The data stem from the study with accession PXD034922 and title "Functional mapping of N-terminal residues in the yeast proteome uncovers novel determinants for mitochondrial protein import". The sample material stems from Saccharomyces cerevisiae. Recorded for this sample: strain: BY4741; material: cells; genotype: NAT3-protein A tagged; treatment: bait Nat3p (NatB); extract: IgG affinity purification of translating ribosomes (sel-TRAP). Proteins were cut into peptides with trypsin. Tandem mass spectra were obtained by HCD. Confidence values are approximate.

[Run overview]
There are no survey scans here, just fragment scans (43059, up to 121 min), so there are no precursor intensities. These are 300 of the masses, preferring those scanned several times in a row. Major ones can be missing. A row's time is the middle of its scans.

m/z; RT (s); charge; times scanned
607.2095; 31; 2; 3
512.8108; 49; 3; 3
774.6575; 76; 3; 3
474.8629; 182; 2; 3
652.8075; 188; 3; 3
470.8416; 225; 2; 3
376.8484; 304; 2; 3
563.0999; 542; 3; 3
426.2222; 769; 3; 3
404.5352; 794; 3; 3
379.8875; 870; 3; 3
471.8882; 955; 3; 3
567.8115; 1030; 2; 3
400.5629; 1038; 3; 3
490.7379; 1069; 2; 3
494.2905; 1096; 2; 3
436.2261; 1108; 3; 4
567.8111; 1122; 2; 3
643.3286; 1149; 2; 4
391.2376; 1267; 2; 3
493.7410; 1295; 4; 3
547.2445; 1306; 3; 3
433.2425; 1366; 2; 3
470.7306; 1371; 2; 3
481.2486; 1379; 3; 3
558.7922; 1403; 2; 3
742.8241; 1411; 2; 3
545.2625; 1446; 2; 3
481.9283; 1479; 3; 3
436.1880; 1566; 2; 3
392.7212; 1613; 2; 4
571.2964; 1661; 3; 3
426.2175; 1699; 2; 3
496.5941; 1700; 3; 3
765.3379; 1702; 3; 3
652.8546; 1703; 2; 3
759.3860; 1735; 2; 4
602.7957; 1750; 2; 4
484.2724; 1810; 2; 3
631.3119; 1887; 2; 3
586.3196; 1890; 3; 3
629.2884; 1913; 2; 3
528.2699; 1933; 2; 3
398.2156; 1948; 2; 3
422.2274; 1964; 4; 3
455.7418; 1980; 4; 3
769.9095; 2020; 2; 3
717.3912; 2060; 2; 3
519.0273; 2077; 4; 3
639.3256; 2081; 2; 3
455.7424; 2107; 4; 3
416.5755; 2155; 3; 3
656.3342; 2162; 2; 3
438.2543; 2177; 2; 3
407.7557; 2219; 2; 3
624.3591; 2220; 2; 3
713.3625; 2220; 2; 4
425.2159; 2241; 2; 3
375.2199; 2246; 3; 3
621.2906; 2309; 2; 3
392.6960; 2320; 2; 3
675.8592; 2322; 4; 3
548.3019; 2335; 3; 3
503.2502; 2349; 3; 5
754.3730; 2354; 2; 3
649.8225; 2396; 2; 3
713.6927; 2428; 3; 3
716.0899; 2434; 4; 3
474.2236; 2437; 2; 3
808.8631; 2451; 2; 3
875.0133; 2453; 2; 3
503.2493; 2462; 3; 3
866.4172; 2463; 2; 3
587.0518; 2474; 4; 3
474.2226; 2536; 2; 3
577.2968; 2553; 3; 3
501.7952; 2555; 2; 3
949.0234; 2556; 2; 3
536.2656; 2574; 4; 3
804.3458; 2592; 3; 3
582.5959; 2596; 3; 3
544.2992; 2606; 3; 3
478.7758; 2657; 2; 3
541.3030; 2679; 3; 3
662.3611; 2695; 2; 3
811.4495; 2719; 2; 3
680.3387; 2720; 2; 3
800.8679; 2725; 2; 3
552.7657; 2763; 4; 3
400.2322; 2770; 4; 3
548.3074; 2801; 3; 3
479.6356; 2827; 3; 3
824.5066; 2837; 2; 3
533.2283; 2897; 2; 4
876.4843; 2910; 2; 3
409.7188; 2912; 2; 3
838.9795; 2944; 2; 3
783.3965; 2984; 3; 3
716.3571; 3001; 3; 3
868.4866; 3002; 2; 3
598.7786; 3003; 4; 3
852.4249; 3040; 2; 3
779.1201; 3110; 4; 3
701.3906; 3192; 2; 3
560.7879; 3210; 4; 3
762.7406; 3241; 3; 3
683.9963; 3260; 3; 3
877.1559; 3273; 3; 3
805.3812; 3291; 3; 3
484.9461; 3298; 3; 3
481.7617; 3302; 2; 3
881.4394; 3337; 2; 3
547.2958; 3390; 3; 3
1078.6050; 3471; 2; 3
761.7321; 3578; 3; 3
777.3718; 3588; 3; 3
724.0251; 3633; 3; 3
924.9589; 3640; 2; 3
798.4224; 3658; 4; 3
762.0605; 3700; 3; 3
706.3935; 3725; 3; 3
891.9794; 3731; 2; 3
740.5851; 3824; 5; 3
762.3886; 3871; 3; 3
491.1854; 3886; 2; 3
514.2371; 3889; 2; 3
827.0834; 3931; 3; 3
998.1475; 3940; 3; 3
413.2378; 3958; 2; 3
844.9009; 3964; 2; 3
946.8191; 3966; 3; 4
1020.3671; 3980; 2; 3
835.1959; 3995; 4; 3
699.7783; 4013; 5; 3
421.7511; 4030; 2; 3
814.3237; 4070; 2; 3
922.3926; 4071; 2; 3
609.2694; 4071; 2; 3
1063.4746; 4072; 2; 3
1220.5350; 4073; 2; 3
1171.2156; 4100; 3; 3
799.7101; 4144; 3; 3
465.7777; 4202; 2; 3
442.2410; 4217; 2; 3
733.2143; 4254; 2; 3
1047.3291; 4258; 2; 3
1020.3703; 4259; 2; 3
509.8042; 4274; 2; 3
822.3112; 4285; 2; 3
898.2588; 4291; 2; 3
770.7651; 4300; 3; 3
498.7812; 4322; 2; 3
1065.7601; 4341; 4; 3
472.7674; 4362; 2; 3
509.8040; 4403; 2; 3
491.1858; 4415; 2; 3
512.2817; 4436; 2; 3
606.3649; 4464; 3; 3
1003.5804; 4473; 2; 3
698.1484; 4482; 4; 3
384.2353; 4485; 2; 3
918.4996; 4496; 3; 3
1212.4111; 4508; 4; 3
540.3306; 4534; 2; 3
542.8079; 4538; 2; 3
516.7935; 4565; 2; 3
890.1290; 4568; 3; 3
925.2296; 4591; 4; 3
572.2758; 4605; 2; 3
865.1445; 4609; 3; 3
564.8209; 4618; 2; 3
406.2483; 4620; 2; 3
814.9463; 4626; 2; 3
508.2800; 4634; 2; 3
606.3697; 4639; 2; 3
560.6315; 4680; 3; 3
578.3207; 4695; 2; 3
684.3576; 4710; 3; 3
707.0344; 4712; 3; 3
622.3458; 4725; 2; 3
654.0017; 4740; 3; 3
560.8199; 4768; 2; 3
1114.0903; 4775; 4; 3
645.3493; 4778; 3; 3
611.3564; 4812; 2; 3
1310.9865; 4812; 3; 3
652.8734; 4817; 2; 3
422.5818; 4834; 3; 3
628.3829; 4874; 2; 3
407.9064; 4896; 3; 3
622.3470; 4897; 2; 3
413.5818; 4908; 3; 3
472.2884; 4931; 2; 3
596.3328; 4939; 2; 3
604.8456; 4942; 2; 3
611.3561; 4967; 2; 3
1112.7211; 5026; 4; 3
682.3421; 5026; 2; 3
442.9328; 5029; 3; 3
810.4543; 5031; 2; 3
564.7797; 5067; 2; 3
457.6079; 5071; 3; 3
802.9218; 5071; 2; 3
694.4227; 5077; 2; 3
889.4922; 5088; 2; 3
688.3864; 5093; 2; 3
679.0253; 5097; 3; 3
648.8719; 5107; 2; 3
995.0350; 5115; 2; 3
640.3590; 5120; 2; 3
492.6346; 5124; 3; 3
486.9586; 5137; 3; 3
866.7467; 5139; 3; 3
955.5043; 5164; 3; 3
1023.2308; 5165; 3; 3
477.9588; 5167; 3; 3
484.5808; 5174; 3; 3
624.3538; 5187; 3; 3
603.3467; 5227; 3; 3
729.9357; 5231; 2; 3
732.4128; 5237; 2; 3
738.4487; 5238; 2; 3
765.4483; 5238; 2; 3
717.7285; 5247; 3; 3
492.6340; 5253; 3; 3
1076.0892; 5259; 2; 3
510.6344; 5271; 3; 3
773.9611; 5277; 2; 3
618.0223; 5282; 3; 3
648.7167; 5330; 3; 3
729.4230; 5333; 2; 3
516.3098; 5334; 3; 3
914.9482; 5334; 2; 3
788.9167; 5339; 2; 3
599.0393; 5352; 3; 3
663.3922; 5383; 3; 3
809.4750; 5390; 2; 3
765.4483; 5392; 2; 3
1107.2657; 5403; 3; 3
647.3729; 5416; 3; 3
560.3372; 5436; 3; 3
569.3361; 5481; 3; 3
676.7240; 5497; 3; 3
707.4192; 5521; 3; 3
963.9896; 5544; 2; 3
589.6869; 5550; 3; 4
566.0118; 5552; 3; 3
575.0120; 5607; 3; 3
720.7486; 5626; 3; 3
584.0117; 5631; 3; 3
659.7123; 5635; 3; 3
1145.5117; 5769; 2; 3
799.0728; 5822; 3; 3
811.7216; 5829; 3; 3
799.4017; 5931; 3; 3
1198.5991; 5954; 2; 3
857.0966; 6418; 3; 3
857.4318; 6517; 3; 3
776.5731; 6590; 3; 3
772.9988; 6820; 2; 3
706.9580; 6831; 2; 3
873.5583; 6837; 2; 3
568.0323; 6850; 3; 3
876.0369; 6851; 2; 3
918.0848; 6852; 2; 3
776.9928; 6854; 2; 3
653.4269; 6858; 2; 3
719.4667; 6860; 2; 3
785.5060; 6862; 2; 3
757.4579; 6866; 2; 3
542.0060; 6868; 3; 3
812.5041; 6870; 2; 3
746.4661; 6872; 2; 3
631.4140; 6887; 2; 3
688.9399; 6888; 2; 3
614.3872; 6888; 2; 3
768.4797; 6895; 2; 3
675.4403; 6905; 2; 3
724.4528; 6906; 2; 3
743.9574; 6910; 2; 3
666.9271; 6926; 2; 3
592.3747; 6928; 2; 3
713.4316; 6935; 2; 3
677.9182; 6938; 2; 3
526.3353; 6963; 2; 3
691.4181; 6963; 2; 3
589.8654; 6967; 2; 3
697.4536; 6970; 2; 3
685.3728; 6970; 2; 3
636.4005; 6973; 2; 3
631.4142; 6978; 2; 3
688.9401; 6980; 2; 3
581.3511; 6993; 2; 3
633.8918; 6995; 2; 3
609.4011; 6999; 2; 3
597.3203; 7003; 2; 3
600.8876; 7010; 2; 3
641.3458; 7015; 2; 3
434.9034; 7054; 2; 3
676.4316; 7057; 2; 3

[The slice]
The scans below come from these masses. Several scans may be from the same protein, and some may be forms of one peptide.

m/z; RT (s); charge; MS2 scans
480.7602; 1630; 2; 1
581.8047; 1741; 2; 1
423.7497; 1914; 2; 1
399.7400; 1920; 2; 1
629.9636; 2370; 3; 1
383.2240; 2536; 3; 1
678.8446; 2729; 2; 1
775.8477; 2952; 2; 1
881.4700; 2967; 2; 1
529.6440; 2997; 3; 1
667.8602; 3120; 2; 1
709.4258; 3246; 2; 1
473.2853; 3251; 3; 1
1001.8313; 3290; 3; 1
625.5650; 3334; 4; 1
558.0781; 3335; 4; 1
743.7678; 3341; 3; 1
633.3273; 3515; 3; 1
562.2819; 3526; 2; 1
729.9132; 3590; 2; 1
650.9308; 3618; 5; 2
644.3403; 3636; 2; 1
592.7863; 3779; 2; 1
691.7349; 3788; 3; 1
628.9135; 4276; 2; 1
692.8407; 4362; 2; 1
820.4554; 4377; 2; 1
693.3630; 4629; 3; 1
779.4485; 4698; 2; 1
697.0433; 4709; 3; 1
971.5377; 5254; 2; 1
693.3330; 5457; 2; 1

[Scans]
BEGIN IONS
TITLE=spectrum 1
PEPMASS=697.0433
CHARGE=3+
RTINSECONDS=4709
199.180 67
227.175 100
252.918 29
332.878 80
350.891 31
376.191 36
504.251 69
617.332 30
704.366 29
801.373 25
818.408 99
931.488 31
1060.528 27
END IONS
Annotation:
- 376.191: y3
- 504.251: y4
- 617.332: y5
- 704.366: y6
- 818.408: y7
- 931.488: y8
- 1060.528: y9
- 227.175: b2
- 801.373: y7-17
- 199.180: a2
Call: LLISVSDLTSEINSLQSNR (high, 90%)

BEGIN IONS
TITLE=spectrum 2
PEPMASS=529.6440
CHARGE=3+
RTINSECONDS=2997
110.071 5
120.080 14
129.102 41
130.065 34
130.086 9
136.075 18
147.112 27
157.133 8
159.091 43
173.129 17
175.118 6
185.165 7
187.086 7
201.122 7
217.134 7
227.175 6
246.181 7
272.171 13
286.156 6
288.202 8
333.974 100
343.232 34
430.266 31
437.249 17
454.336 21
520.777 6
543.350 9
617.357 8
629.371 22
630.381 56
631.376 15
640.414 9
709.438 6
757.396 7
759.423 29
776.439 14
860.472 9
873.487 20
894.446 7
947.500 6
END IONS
Annotation:
- 147.112: y1
- 246.181: y2
- 343.232: y3
- 430.266: y4
- 543.350: y5
- 630.381: y6
- 759.423: y7
- 860.472: y8
- 947.500: y9
- 454.336: b4
- 640.414: b5
- 129.102: y1-18
- 130.086: y1-17
- 709.438: b6-18
- 173.129: SL-28 internal
- 201.122: SL internal
- 227.175: LI internal
- 286.156: VW internal
- 159.091: imm W
Call: KLIVWSTESLSPVK (very high, 99%)

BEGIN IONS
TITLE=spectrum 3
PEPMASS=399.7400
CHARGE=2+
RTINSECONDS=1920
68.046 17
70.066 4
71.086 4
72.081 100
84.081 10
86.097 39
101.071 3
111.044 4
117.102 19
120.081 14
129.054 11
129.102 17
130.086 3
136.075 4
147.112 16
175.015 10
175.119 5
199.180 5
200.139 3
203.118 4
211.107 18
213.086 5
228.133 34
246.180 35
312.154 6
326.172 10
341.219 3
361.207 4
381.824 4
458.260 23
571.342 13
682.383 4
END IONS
Annotation:
- 147.112: y1
- 246.180: y2
- 361.207: y3
- 458.260: y4
- 571.342: y5
- 228.133: b2
- 341.219: b3
- 129.102: y1-18
- 130.086: y1-17
- 682.383: y6-17
- 211.107: b2-17
- 200.139: a2
- 213.086: PD internal
- 312.154: PDV internal
- 326.172: LPD internal
- 70.066: imm P
- 72.081: imm V
- 84.081: imm K-17
- 86.097: imm L/I
- 101.071: imm Q
Call: VQLPDVK (very high, 99%)

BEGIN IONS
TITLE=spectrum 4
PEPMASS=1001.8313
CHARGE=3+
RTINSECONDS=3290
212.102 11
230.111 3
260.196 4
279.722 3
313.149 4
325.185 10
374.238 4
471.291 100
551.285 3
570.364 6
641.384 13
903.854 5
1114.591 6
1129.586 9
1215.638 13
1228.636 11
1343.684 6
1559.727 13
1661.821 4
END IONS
Annotation:
- 260.196: y2
- 374.238: y3
- 471.291: y4
- 570.364: y5
- 1114.591: y10
- 1215.638: y11
- 641.384: b6
- 1129.586: b10
- 1228.636: b11
- 1343.684: b12
- 1559.727: b14
- 212.102: PN internal
- 230.111: TQ internal
- 325.185: PNL internal
Call: VSAINRPNNYVDSETQTIDNMAVPNLK (high, 90%)

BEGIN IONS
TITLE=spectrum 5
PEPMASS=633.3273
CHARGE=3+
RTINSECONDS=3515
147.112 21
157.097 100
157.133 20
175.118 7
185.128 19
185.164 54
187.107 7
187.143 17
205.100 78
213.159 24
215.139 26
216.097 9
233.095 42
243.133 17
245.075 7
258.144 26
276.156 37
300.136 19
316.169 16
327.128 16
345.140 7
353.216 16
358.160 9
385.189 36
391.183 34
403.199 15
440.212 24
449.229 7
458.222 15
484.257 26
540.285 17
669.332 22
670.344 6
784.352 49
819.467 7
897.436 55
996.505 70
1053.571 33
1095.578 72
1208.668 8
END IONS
Annotation:
- 175.118: y1
- 540.285: y4
- 669.332: y5
- 784.352: y6
- 897.436: y7
- 449.229: y7(2+)
- 996.505: y8
- 1095.578: y9
- 1208.668: y10
- 233.095: b2
- 440.212: y7-18(2+)
- 205.100: a2
- 185.164: IV-28 internal
- 187.143: TI-28 internal
- 213.159: IV internal
- 215.139: TI internal
- 216.097: NT internal
- 243.133: LE internal
- 245.075: DE internal
- 327.128: ENT-18 internal
- 345.140: ENT internal
- 358.160: IDE internal
- 458.222: LENT internal
Call: TMLENTIVVIDEVHER (very high, 99%)

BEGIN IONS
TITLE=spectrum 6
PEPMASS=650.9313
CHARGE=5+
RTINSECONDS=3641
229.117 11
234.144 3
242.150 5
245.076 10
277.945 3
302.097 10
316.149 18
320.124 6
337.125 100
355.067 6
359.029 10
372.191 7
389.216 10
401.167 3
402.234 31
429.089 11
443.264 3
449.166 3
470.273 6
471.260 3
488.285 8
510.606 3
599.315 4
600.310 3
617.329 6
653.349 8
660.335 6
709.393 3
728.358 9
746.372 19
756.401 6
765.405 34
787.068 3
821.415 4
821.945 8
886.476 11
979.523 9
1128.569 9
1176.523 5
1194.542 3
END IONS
Annotation:
- 234.144: y2
- 402.234: y4
- 709.393: y7
- 660.335: y12(2+)
- 765.405: y14(2+)
- 510.606: y14(3+)
- 821.945: y15(2+)
- 886.476: y16(2+)
- 979.523: y18(2+)
- 653.349: y18(3+)
- 242.150: b2
- 389.216: b3
- 488.285: b4
- 617.329: b5
- 746.372: b6
- 1194.542: b10
- 756.401: y14-18(2+)
- 372.191: b3-17
- 470.273: b4-18
- 471.260: b4-17
- 599.315: b5-18
- 600.310: b5-17
- 728.358: b6-18
- 1176.523: b10-18
- 229.117: VE internal
- 245.076: DE internal
- 302.097: GDE internal
- 316.149: EVS internal
- 320.124: FGD internal
- 401.167: GDEV internal
- 449.166: EFGD internal
Call: QLFVEEFGDEVSVEIPIKEHTDGHIPASK (very high, 99%)

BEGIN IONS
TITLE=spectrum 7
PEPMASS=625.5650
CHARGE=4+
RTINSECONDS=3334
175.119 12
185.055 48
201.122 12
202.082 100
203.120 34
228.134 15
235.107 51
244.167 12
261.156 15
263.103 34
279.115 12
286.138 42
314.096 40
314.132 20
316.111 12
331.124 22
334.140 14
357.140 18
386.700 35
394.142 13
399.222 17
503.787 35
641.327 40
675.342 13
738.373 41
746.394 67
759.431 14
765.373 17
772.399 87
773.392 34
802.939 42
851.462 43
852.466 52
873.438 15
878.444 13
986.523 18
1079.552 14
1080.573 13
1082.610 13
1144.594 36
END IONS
Annotation:
- 175.119: y1
- 675.342: y5
- 772.399: y6
- 386.700: y6(2+)
- 873.438: y7
- 986.523: y8
- 1144.594: y10
- 641.327: y11(2+)
- 746.394: y13(2+)
- 802.939: y14(2+)
- 852.466: y15(2+)
- 202.082: b2
- 331.124: b3
- 185.055: b2-17
- 314.096: b3-17
- 235.107: DF-28 internal
- 263.103: DF internal
- 279.115: FM internal
- 316.111: EAD internal
- 334.140: ADF internal
- 394.142: DFM internal
Call: SNEADFMVLPLHSALTPEDQKR isolated at M+1 (very high, 99%)

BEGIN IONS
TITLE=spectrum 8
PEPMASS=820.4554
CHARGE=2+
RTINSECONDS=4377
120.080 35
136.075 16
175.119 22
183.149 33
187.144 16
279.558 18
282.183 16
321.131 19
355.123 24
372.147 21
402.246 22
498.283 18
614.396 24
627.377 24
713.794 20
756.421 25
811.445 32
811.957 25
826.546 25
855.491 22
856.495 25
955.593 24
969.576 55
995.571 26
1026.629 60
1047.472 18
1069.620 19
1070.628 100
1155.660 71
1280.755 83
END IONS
Annotation:
- 175.119: y1
- 402.246: y4
- 614.396: y6
- 826.546: y8
- 955.593: y9
- 1026.629: y10
- 1155.660: y11
- 756.421: y14(2+)
- 372.147: b3
- 355.123: b3-17
- 811.445: parent-18(2+)
- 811.957: parent-17(2+)
Call: QENLEAEVLLVAVGR (very high, 99%)

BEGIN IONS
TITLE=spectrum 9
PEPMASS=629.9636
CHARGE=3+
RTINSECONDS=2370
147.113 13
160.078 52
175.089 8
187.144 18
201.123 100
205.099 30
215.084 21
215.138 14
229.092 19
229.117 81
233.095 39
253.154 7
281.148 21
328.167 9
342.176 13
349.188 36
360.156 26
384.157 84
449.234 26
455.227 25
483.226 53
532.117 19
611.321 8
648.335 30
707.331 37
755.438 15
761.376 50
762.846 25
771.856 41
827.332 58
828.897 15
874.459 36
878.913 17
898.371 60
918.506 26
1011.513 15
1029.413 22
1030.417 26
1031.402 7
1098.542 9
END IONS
Annotation:
- 761.376: y6
- 874.459: y7
- 1011.513: y8
- 1098.542: y9
- 707.331: y12(2+)
- 771.856: y13(2+)
- 878.913: y15(2+)
- 233.095: b2
- 762.846: y13-18(2+)
- 215.084: b2-18
- 328.167: b3-18
- 205.099: a2
Call: MTIEGEESHLSEEQLR (very high, 99%)

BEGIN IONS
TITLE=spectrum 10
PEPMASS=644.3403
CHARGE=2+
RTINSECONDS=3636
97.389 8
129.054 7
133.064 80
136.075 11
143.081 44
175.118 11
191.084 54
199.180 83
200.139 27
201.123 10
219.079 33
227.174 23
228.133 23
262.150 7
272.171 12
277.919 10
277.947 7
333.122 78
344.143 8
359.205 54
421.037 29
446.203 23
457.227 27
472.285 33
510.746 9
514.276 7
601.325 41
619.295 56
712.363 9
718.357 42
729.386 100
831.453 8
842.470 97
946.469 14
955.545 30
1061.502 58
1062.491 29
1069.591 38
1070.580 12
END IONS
Annotation:
- 175.118: y1
- 272.171: y2
- 359.205: y3
- 472.285: y4
- 601.325: y5
- 729.386: y6
- 842.470: y7
- 955.545: y8
- 1069.591: y9
- 219.079: b2
- 333.122: b3
- 446.203: b4
- 712.363: y6-17
- 191.084: a2
- 199.180: LL-28 internal
- 200.139: NL-28 internal
- 201.123: LS internal
- 227.174: LL internal
- 228.133: NL internal
Call: SMNLLQELSPR (very high, 99%)

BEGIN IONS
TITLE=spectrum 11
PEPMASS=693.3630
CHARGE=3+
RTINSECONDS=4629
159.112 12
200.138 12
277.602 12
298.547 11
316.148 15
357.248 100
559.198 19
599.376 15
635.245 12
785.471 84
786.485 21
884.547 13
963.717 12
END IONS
Annotation:
- 357.248: y3
- 599.376: y5
- 785.471: y7
- 884.547: y8
- 316.148: EVS internal
Call: QLFVEEFGDEVSVEIPIK (low, 60%) / anything else (low, 40%)

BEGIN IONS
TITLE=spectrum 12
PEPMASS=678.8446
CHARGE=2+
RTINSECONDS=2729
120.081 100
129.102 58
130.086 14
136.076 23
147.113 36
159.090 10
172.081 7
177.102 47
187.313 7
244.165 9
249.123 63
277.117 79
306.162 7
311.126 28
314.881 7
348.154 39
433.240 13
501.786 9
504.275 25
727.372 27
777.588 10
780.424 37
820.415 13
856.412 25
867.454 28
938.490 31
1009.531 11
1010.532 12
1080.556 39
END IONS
Annotation:
- 147.113: y1
- 433.240: y4
- 504.275: y5
- 780.424: y7
- 867.454: y8
- 938.490: y9
- 1009.531: y10
- 1080.556: y11
- 277.117: b2
- 348.154: b3
- 129.102: y1-18
- 130.086: y1-17
- 249.123: a2
- 120.081: imm F
- 136.076: imm Y
- 1010.532: y10 M+1
Call: FEAAASYLANATK (very high, 99%)

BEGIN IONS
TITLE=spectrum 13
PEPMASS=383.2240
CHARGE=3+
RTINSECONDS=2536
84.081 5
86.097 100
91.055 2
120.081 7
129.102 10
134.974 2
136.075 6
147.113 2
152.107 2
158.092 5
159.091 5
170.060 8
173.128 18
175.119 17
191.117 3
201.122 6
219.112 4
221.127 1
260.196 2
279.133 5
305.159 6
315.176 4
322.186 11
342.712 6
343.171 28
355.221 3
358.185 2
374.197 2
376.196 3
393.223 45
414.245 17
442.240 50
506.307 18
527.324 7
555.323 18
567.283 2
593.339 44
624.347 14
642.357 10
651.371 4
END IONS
Annotation:
- 175.119: y1
- 322.186: y2
- 393.223: y3
- 506.307: y4
- 593.339: y5
- 343.171: b3
- 442.240: b4
- 555.323: b5
- 642.357: b6
- 158.092: y1-17
- 305.159: y2-17
- 376.196: y3-17
- 624.347: b6-18
- 315.176: a3
- 414.245: a4
- 173.128: LS-28 internal
- 191.117: AF-28 internal
- 201.122: LS internal
- 219.112: AF internal
- 86.097: imm L/I
- 120.081: imm F
Call: RGEVLSLAFR (very high, 99%)

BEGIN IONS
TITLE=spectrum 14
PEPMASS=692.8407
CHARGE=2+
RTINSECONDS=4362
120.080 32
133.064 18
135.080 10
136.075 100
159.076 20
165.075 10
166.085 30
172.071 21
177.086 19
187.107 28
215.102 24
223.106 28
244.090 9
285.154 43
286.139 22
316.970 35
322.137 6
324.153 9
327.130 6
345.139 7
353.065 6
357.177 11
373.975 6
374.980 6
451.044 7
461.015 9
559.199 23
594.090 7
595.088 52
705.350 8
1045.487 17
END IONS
Annotation:
- 166.085: y1
- 223.106: y2
- 324.153: y3
- 172.071: b2
- 285.154: b3
- 705.350: b7
- 159.076: SA internal
- 244.090: DQ internal
- 322.137: YSA internal
- 327.130: DQT-18 internal
- 345.139: DQT internal
- 357.177: IDQ internal
- 120.080: imm F
- 136.075: imm Y
Call: NGIYSAVIDQTGF (very high, 99%)

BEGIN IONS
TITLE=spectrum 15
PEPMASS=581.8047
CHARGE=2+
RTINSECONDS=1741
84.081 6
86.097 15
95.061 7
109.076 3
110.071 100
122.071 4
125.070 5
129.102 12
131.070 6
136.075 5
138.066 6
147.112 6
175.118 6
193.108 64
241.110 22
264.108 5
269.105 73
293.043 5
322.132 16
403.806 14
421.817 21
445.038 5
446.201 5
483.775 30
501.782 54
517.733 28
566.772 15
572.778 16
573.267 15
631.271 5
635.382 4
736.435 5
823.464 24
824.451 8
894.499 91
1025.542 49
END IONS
Annotation:
- 175.118: y1
- 635.382: y5
- 736.435: y6
- 823.464: y7
- 894.499: y8
- 1025.542: y9
- 269.105: b2
- 322.132: b3-18
- 241.110: a2
- 86.097: imm L/I
- 110.071: imm H
- 136.075: imm Y
Call: HMASTIALYR (very high, 99%)

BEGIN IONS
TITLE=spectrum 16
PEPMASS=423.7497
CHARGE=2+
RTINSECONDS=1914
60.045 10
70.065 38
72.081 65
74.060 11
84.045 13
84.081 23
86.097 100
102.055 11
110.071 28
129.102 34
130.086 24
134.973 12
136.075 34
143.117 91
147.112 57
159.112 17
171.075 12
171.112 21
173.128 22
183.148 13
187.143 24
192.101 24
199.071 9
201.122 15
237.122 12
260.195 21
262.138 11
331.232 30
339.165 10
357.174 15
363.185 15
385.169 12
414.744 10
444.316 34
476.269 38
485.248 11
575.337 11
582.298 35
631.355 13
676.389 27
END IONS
Annotation:
- 147.112: y1
- 262.138: y2
- 363.185: y3
- 476.269: y4
- 575.337: y5
- 676.389: y6
- 171.112: b2
- 129.102: y1-18
- 130.086: y1-17
- 143.117: a2
- 414.744: parent-18(2+)
- 173.128: TV-28 internal
- 201.122: TV internal
- 72.081: imm V
- 74.060: imm T
- 84.081: imm K-17
- 86.097: imm L/I
Call: GLTVLTDK (very high, 99%)

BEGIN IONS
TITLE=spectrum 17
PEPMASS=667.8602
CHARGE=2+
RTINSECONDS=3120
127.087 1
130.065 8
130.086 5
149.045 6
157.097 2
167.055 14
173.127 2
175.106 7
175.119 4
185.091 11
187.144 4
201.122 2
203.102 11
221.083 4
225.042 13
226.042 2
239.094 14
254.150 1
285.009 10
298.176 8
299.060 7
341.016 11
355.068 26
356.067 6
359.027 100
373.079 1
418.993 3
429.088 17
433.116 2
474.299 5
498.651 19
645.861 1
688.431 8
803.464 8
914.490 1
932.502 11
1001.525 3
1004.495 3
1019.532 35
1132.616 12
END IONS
Annotation:
- 175.119: y1
- 474.299: y4
- 688.431: y6
- 803.464: y7
- 932.502: y8
- 1019.532: y9
- 1132.616: y10
- 203.102: b2
- 914.490: y8-18
- 1001.525: y9-18
- 185.091: b2-18
- 298.176: b3-18
- 175.106: a2
Call: TTISEDTLSVLR (very high, 99%)

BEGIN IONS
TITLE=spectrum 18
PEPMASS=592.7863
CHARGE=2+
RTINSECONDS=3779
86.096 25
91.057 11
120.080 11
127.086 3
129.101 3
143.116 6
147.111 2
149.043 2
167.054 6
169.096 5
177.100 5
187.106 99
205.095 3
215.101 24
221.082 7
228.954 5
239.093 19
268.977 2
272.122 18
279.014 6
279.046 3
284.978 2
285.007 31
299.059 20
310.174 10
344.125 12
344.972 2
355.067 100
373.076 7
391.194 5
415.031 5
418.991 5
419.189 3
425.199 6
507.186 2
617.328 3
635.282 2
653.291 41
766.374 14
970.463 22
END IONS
Annotation:
- 147.111: y1
- 310.174: y2
- 425.199: y3
- 653.291: y5
- 766.374: y6
- 970.463: y8
- 215.101: b2
- 272.122: b3
- 419.189: b4
- 129.101: y1-18
- 635.282: y5-18
- 187.106: a2
- 391.194: a4
- 177.100: GF-28 internal
- 205.095: GF internal
- 344.125: PMD internal
- 507.186: PMDY internal
- 86.096: imm L/I
- 120.080: imm F
Call: DVGFLPMDYK (very high, 99%)

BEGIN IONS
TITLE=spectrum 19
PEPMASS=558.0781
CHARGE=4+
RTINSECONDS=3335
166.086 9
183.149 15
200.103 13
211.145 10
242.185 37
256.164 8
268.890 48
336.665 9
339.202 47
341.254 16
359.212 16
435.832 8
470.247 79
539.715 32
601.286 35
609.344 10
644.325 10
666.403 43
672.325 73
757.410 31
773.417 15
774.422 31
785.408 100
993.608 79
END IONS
Annotation:
- 993.608: y9
- 666.403: y12(2+)
- 470.247: b4
- 601.286: b5
- 672.325: b6
- 336.665: b6(2+)
- 785.408: b7
- 242.185: y2-18
- 644.325: a6
- 757.410: a7
- 183.149: LP-28 internal
- 211.145: LP internal
- 339.202: PLQ internal
Call: RGQQMALLPLQPHLSSVLIK (high, 90%)

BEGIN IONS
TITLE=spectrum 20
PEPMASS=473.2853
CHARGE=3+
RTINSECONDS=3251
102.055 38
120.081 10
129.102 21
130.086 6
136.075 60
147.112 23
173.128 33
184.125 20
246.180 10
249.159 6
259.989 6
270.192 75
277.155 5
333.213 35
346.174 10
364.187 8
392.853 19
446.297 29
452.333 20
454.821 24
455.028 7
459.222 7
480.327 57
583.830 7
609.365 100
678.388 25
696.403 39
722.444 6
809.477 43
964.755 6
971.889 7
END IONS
Annotation:
- 147.112: y1
- 246.180: y2
- 333.213: y3
- 446.297: y4
- 722.444: y6
- 270.192: b2
- 184.125: b3(2+)
- 480.327: b4
- 609.365: b5
- 696.403: b6
- 809.477: b7
- 129.102: y1-18
- 130.086: y1-17
- 678.388: b6-18
- 452.333: a4
- 249.159: LY-28 internal
- 277.155: LY internal
- 346.174: SLY-18 internal
- 364.187: SLY internal
- 102.055: imm E
- 136.075: imm Y
Call: RIPLESLYLSVK (very high, 99%)

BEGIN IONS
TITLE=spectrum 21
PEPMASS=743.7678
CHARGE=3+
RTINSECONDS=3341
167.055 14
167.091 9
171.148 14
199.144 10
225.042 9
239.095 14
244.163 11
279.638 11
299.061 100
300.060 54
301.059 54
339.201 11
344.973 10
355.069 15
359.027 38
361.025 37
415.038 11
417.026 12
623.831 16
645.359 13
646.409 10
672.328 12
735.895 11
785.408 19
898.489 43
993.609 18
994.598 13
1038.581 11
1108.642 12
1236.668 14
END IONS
Same neutral mass as scan 19, in a different charge state and at about the same time. Shared peaks include that scan's b6, b7 and y9.
Annotation:
- 646.409: y6
- 993.609: y9
- 672.328: b6
- 785.408: b7
- 898.489: b8
- 1108.642: b10
- 1236.668: b11
- 735.895: b13(2+)
- 339.201: PLQ internal
Call: RGQQMALLPLQPHLSSVLIK (high, 90%)

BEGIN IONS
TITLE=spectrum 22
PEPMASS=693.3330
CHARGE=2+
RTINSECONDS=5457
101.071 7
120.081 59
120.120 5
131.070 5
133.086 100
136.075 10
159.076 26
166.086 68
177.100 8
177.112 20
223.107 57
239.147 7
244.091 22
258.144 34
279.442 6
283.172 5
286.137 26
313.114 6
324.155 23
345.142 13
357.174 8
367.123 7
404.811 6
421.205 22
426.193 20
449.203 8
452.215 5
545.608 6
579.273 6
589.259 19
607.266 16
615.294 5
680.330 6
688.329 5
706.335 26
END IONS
Relative to scan 14, this peptide measures about 0.98 Da heavier. Recurring here: scan 14's y1, y2 and y3. Moved by the same mass: scan 14's b3 to 286.137, b7 to 706.335.
Annotation:
- 166.086: y1
- 223.107: y2
- 324.155: y3
- 452.215: y4
- 680.330: y6
- 286.137: b3
- 449.203: b4
- 607.266: b6
- 706.335: b7
- 589.259: b6-18
- 688.329: b7-18
- 258.144: a3
- 421.205: a4
- 579.273: a6
- 159.076: SA internal
- 244.091: DQ internal
- 345.142: DQT internal
- 357.174: IDQ internal
- 101.071: imm Q
- 120.081: imm F
- 136.075: imm Y
Call: N(deam)GIYSAVIDQTGF (very high, 98%)

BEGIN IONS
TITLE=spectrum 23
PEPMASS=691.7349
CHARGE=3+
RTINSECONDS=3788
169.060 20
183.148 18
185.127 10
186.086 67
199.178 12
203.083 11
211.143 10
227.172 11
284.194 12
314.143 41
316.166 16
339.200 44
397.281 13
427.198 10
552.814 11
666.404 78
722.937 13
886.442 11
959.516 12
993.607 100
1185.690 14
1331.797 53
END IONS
Compared with scan 19, the neutral mass is about 156.10 Da lighter. Recurring here: that scan's y9 and y12(2+). Moved by the same mass: that scan's b4 to 314.143 (b3 here).
Annotation:
- 993.607: y9
- 1331.797: y12
- 666.404: y12(2+)
- 722.937: y13(2+)
- 186.086: b2
- 314.143: b3
- 552.814: y10-17(2+)
- 169.060: b2-17
- 183.148: LP-28 internal
- 185.127: AL internal
- 199.178: LL-28 internal
- 203.083: MA internal
- 211.143: LP internal
- 227.172: LL internal
- 316.166: MAL internal
- 339.200: PLQ internal
Call: GQQMALLPLQPHLSSVLIK (high, 90%)

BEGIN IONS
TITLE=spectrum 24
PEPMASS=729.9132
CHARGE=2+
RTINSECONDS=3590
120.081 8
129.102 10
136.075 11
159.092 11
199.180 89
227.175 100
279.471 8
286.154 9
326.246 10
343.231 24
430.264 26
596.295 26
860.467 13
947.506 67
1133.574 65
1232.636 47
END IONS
Relative to scan 2, the neutral mass is about 128.10 Da lighter. Recurring here: scan 2's y3, y4, y8 and y9. Moved by the same mass: that scan's b4 to 326.246 (b3 here).
Annotation:
- 343.231: y3
- 430.264: y4
- 860.467: y8
- 947.506: y9
- 1133.574: y10
- 1232.636: y11
- 227.175: b2
- 326.246: b3
- 129.102: y1-18
- 199.180: a2
- 286.154: VW internal
- 159.092: imm W
Call: LIVWSTESLSPVK (very high, 99%)

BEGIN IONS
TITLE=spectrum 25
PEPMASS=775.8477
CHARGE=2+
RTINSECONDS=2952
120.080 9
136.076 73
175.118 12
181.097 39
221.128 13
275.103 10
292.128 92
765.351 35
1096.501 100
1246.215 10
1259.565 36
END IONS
Annotation:
- 175.118: y1
- 765.351: y6
- 1096.501: y9
- 1259.565: y10
- 292.128: b2
- 275.103: b2-17
- 120.080: imm F
- 136.076: imm Y
Call: YQYPSFPQYSDR (high, 90%)

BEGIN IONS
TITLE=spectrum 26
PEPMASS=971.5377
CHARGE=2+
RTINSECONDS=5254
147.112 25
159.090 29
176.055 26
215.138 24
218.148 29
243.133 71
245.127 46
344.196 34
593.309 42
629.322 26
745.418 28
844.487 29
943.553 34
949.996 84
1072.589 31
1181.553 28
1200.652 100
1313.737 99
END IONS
Annotation:
- 147.112: y1
- 218.148: y2
- 745.418: y8
- 844.487: y9
- 943.553: y10
- 1072.589: y11
- 1200.652: y12
- 1313.737: y13
- 243.133: b2
- 629.322: b5
- 215.138: a2
- 159.090: imm W
Call: IELSWLQEVVTNAAAVAK (very high, 99%)

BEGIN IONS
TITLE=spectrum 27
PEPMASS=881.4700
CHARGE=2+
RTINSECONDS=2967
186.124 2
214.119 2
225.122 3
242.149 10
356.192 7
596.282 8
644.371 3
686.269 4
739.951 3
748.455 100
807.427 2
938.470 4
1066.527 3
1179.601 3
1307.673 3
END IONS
Annotation:
- 644.371: y5
- 807.427: y6
- 938.470: y7
- 1066.527: y8
- 1179.601: y9
- 1307.673: y10
- 242.149: b2
- 356.192: b3
- 225.122: b2-17
Call: LQNVQLQMYQLQQK (very high, 99%)

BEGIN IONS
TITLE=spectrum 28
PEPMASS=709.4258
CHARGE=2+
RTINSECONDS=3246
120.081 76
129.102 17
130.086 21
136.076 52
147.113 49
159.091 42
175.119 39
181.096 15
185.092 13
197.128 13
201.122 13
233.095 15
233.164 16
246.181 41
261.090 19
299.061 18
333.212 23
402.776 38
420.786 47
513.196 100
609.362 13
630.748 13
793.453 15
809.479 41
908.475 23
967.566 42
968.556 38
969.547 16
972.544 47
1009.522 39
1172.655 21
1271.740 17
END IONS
Same neutral mass as scan 20, at another charge and at about the same time. Recurring here: that scan's b5, b7, y1, y2 and y3.
Annotation:
- 147.113: y1
- 246.181: y2
- 333.212: y3
- 609.362: b5
- 809.479: b7
- 972.544: b8
- 1172.655: b10
- 1271.740: b11
- 129.102: y1-18
- 130.086: y1-17
- 136.076: imm Y
Call: RIPLESLYLSVK (very high, 99%)

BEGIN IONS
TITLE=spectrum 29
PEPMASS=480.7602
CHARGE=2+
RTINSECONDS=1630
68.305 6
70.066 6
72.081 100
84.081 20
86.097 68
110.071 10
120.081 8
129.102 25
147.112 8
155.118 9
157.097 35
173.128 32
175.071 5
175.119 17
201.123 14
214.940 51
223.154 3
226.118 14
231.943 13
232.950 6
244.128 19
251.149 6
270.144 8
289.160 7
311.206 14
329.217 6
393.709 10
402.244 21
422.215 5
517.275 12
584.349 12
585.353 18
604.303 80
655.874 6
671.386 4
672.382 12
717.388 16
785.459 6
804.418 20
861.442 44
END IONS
Annotation:
- 175.119: y1
- 289.160: y2
- 402.244: y3
- 517.275: y4
- 604.303: y5
- 717.388: y6
- 804.418: y7
- 861.442: y8
- 157.097: b2
- 244.128: b3
- 393.709: y7-18(2+)
- 422.215: y8-18(2+)
- 226.118: b3-18
- 129.102: a2
- 173.128: SI-28 internal
- 201.123: SI internal
- 72.081: imm V
- 86.097: imm L/I
Call: VGSISDLNR (very high, 99%)

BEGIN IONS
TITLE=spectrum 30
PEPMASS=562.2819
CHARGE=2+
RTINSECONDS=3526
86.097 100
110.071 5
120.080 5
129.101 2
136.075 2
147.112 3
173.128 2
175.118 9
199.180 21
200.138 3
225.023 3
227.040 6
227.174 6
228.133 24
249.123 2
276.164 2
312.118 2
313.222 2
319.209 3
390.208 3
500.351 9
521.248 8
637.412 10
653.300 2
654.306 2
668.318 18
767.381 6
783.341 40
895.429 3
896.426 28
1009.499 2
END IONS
Annotation:
- 175.118: y1
- 276.164: y2
- 390.208: y3
- 521.248: y4
- 668.318: y5
- 783.341: y6
- 896.426: y7
- 228.133: b3
- 200.138: a3
- 199.180: LI-28 internal
- 227.174: LI internal
- 86.097: imm L/I
- 120.080: imm F
Call: GGLIDFMNTR (very high, 99%)

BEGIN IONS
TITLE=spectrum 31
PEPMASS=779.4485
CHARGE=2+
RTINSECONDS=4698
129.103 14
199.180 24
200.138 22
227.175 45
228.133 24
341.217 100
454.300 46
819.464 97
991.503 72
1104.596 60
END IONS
Annotation:
- 819.464: y7
- 991.503: y9
- 1104.596: y10
- 227.175: b2
- 341.217: b3
- 454.300: b4
- 129.103: y1-18
- 199.180: a2
- 200.138: LN-28 internal
- 228.133: LN internal
Call: ILNILGDPSIDFLK (high, 90%)

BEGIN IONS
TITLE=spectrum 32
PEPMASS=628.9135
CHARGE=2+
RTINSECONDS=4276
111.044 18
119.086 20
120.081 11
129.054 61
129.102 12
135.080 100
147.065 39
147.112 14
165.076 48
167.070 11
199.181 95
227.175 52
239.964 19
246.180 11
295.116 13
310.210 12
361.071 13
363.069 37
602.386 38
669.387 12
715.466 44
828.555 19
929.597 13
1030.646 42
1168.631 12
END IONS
Annotation:
- 147.112: y1
- 246.180: y2
- 602.386: y6
- 715.466: y7
- 828.555: y8
- 929.597: y9
- 1030.646: y10
- 227.175: b2
- 129.102: y1-18
- 310.210: b3-18
- 199.181: a2
Call: LLTTLLGSLVVK (very high, 99%)

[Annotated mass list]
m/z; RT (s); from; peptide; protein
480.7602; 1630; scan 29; VGSISDLNR; YLR419W
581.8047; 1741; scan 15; HMASTIALYR; YLR419W
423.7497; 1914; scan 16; GLTVLTDK; PCT1
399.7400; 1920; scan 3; VQLPDVK; YLR419W
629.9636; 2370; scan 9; MTIEGEESHLSEEQLR; MRN1
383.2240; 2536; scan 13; RGEVLSLAFR; RRP9
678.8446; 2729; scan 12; FEAAASYLANATK; SGF73
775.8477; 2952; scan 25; YQYPSFPQYSDR; PRK1
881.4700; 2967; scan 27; LQNVQLQMYQLQQK; AKL1
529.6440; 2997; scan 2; KLIVWSTESLSPVK; RRP9
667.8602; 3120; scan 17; TTISEDTLSVLR; YLR419W
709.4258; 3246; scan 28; RIPLESLYLSVK; YLR419W
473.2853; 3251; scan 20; RIPLESLYLSVK; YLR419W
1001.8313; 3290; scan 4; VSAINRPNNYVDSETQTIDNMAVPNLK; PRK1
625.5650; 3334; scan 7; SNEADFMVLPLHSALTPEDQKR isolated at M+1; YLR419W
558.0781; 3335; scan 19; RGQQMALLPLQPHLSSVLIK; DHR2
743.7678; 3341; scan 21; RGQQMALLPLQPHLSSVLIK; DHR2
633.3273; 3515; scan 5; TMLENTIVVIDEVHER; YLR419W
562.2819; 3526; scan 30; GGLIDFMNTR; PRK1 (or a close relative)
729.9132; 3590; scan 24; LIVWSTESLSPVK; RRP9
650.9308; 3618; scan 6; QLFVEEFGDEVSVEIPIKEHTDGHIPASK; SBP1
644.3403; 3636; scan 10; SMNLLQELSPR; MRPL28
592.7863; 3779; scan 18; DVGFLPMDYK; YLR419W
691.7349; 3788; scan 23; GQQMALLPLQPHLSSVLIK; DHR2
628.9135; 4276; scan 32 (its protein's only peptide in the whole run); LLTTLLGSLVVK; RKR1 (rests on one peptide)
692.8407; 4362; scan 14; NGIYSAVIDQTGF; RRP9
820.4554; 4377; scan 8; QENLEAEVLLVAVGR; LPD1
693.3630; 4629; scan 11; QLFVEEFGDEVSVEIPIK (uncertain); SBP1, if the peptide is right
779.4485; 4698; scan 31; ILNILGDPSIDFLK; NUM1
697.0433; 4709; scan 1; LLISVSDLTSEINSLQSNR; NUM1
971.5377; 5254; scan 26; IELSWLQEVVTNAAAVAK; DHR2
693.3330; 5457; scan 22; N(deam)GIYSAVIDQTGF; RRP9

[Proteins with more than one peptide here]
- Scans 1 and 31: 2 peptides of Nuclear migration protein NUM1 (NUM1, Q00402). These scans cover residues 244-262 and 1657-1670 of its 2748 residues.
- Scans 2, 13, 14, 22 and 24: 4 peptides of Ribosomal RNA-processing protein 9 (RRP9, Q06506). These scans cover residues 259-272, 280-289 and 561-573 of its 573 residues.
- Scans 3, 5, 7, 15, 17, 18, 20, 28 and 29: 8 peptides of Putative ATP-dependent RNA helicase YLR419W (YLR419W, Q06698). These scans cover residues 137-146, 571-582, 719-734, 887-908, 1006-1017, 1179-1197 and 1220-1226 of its 1435 residues.
- Scans 4, 25 and 30: 3 peptides of Actin-regulating kinase PRK1 (PRK1, P40494). These scans cover residues 114-123, 258-269 and 456-482 of its 810 residues. 1 of the peptides could also come from a close relative.
- Scans 19, 21, 23 and 26: 3 peptides of Probable ATP-dependent RNA helicase DHR2 (DHR2, P36009). These scans cover residues 496-515 and 711-728 of its 735 residues.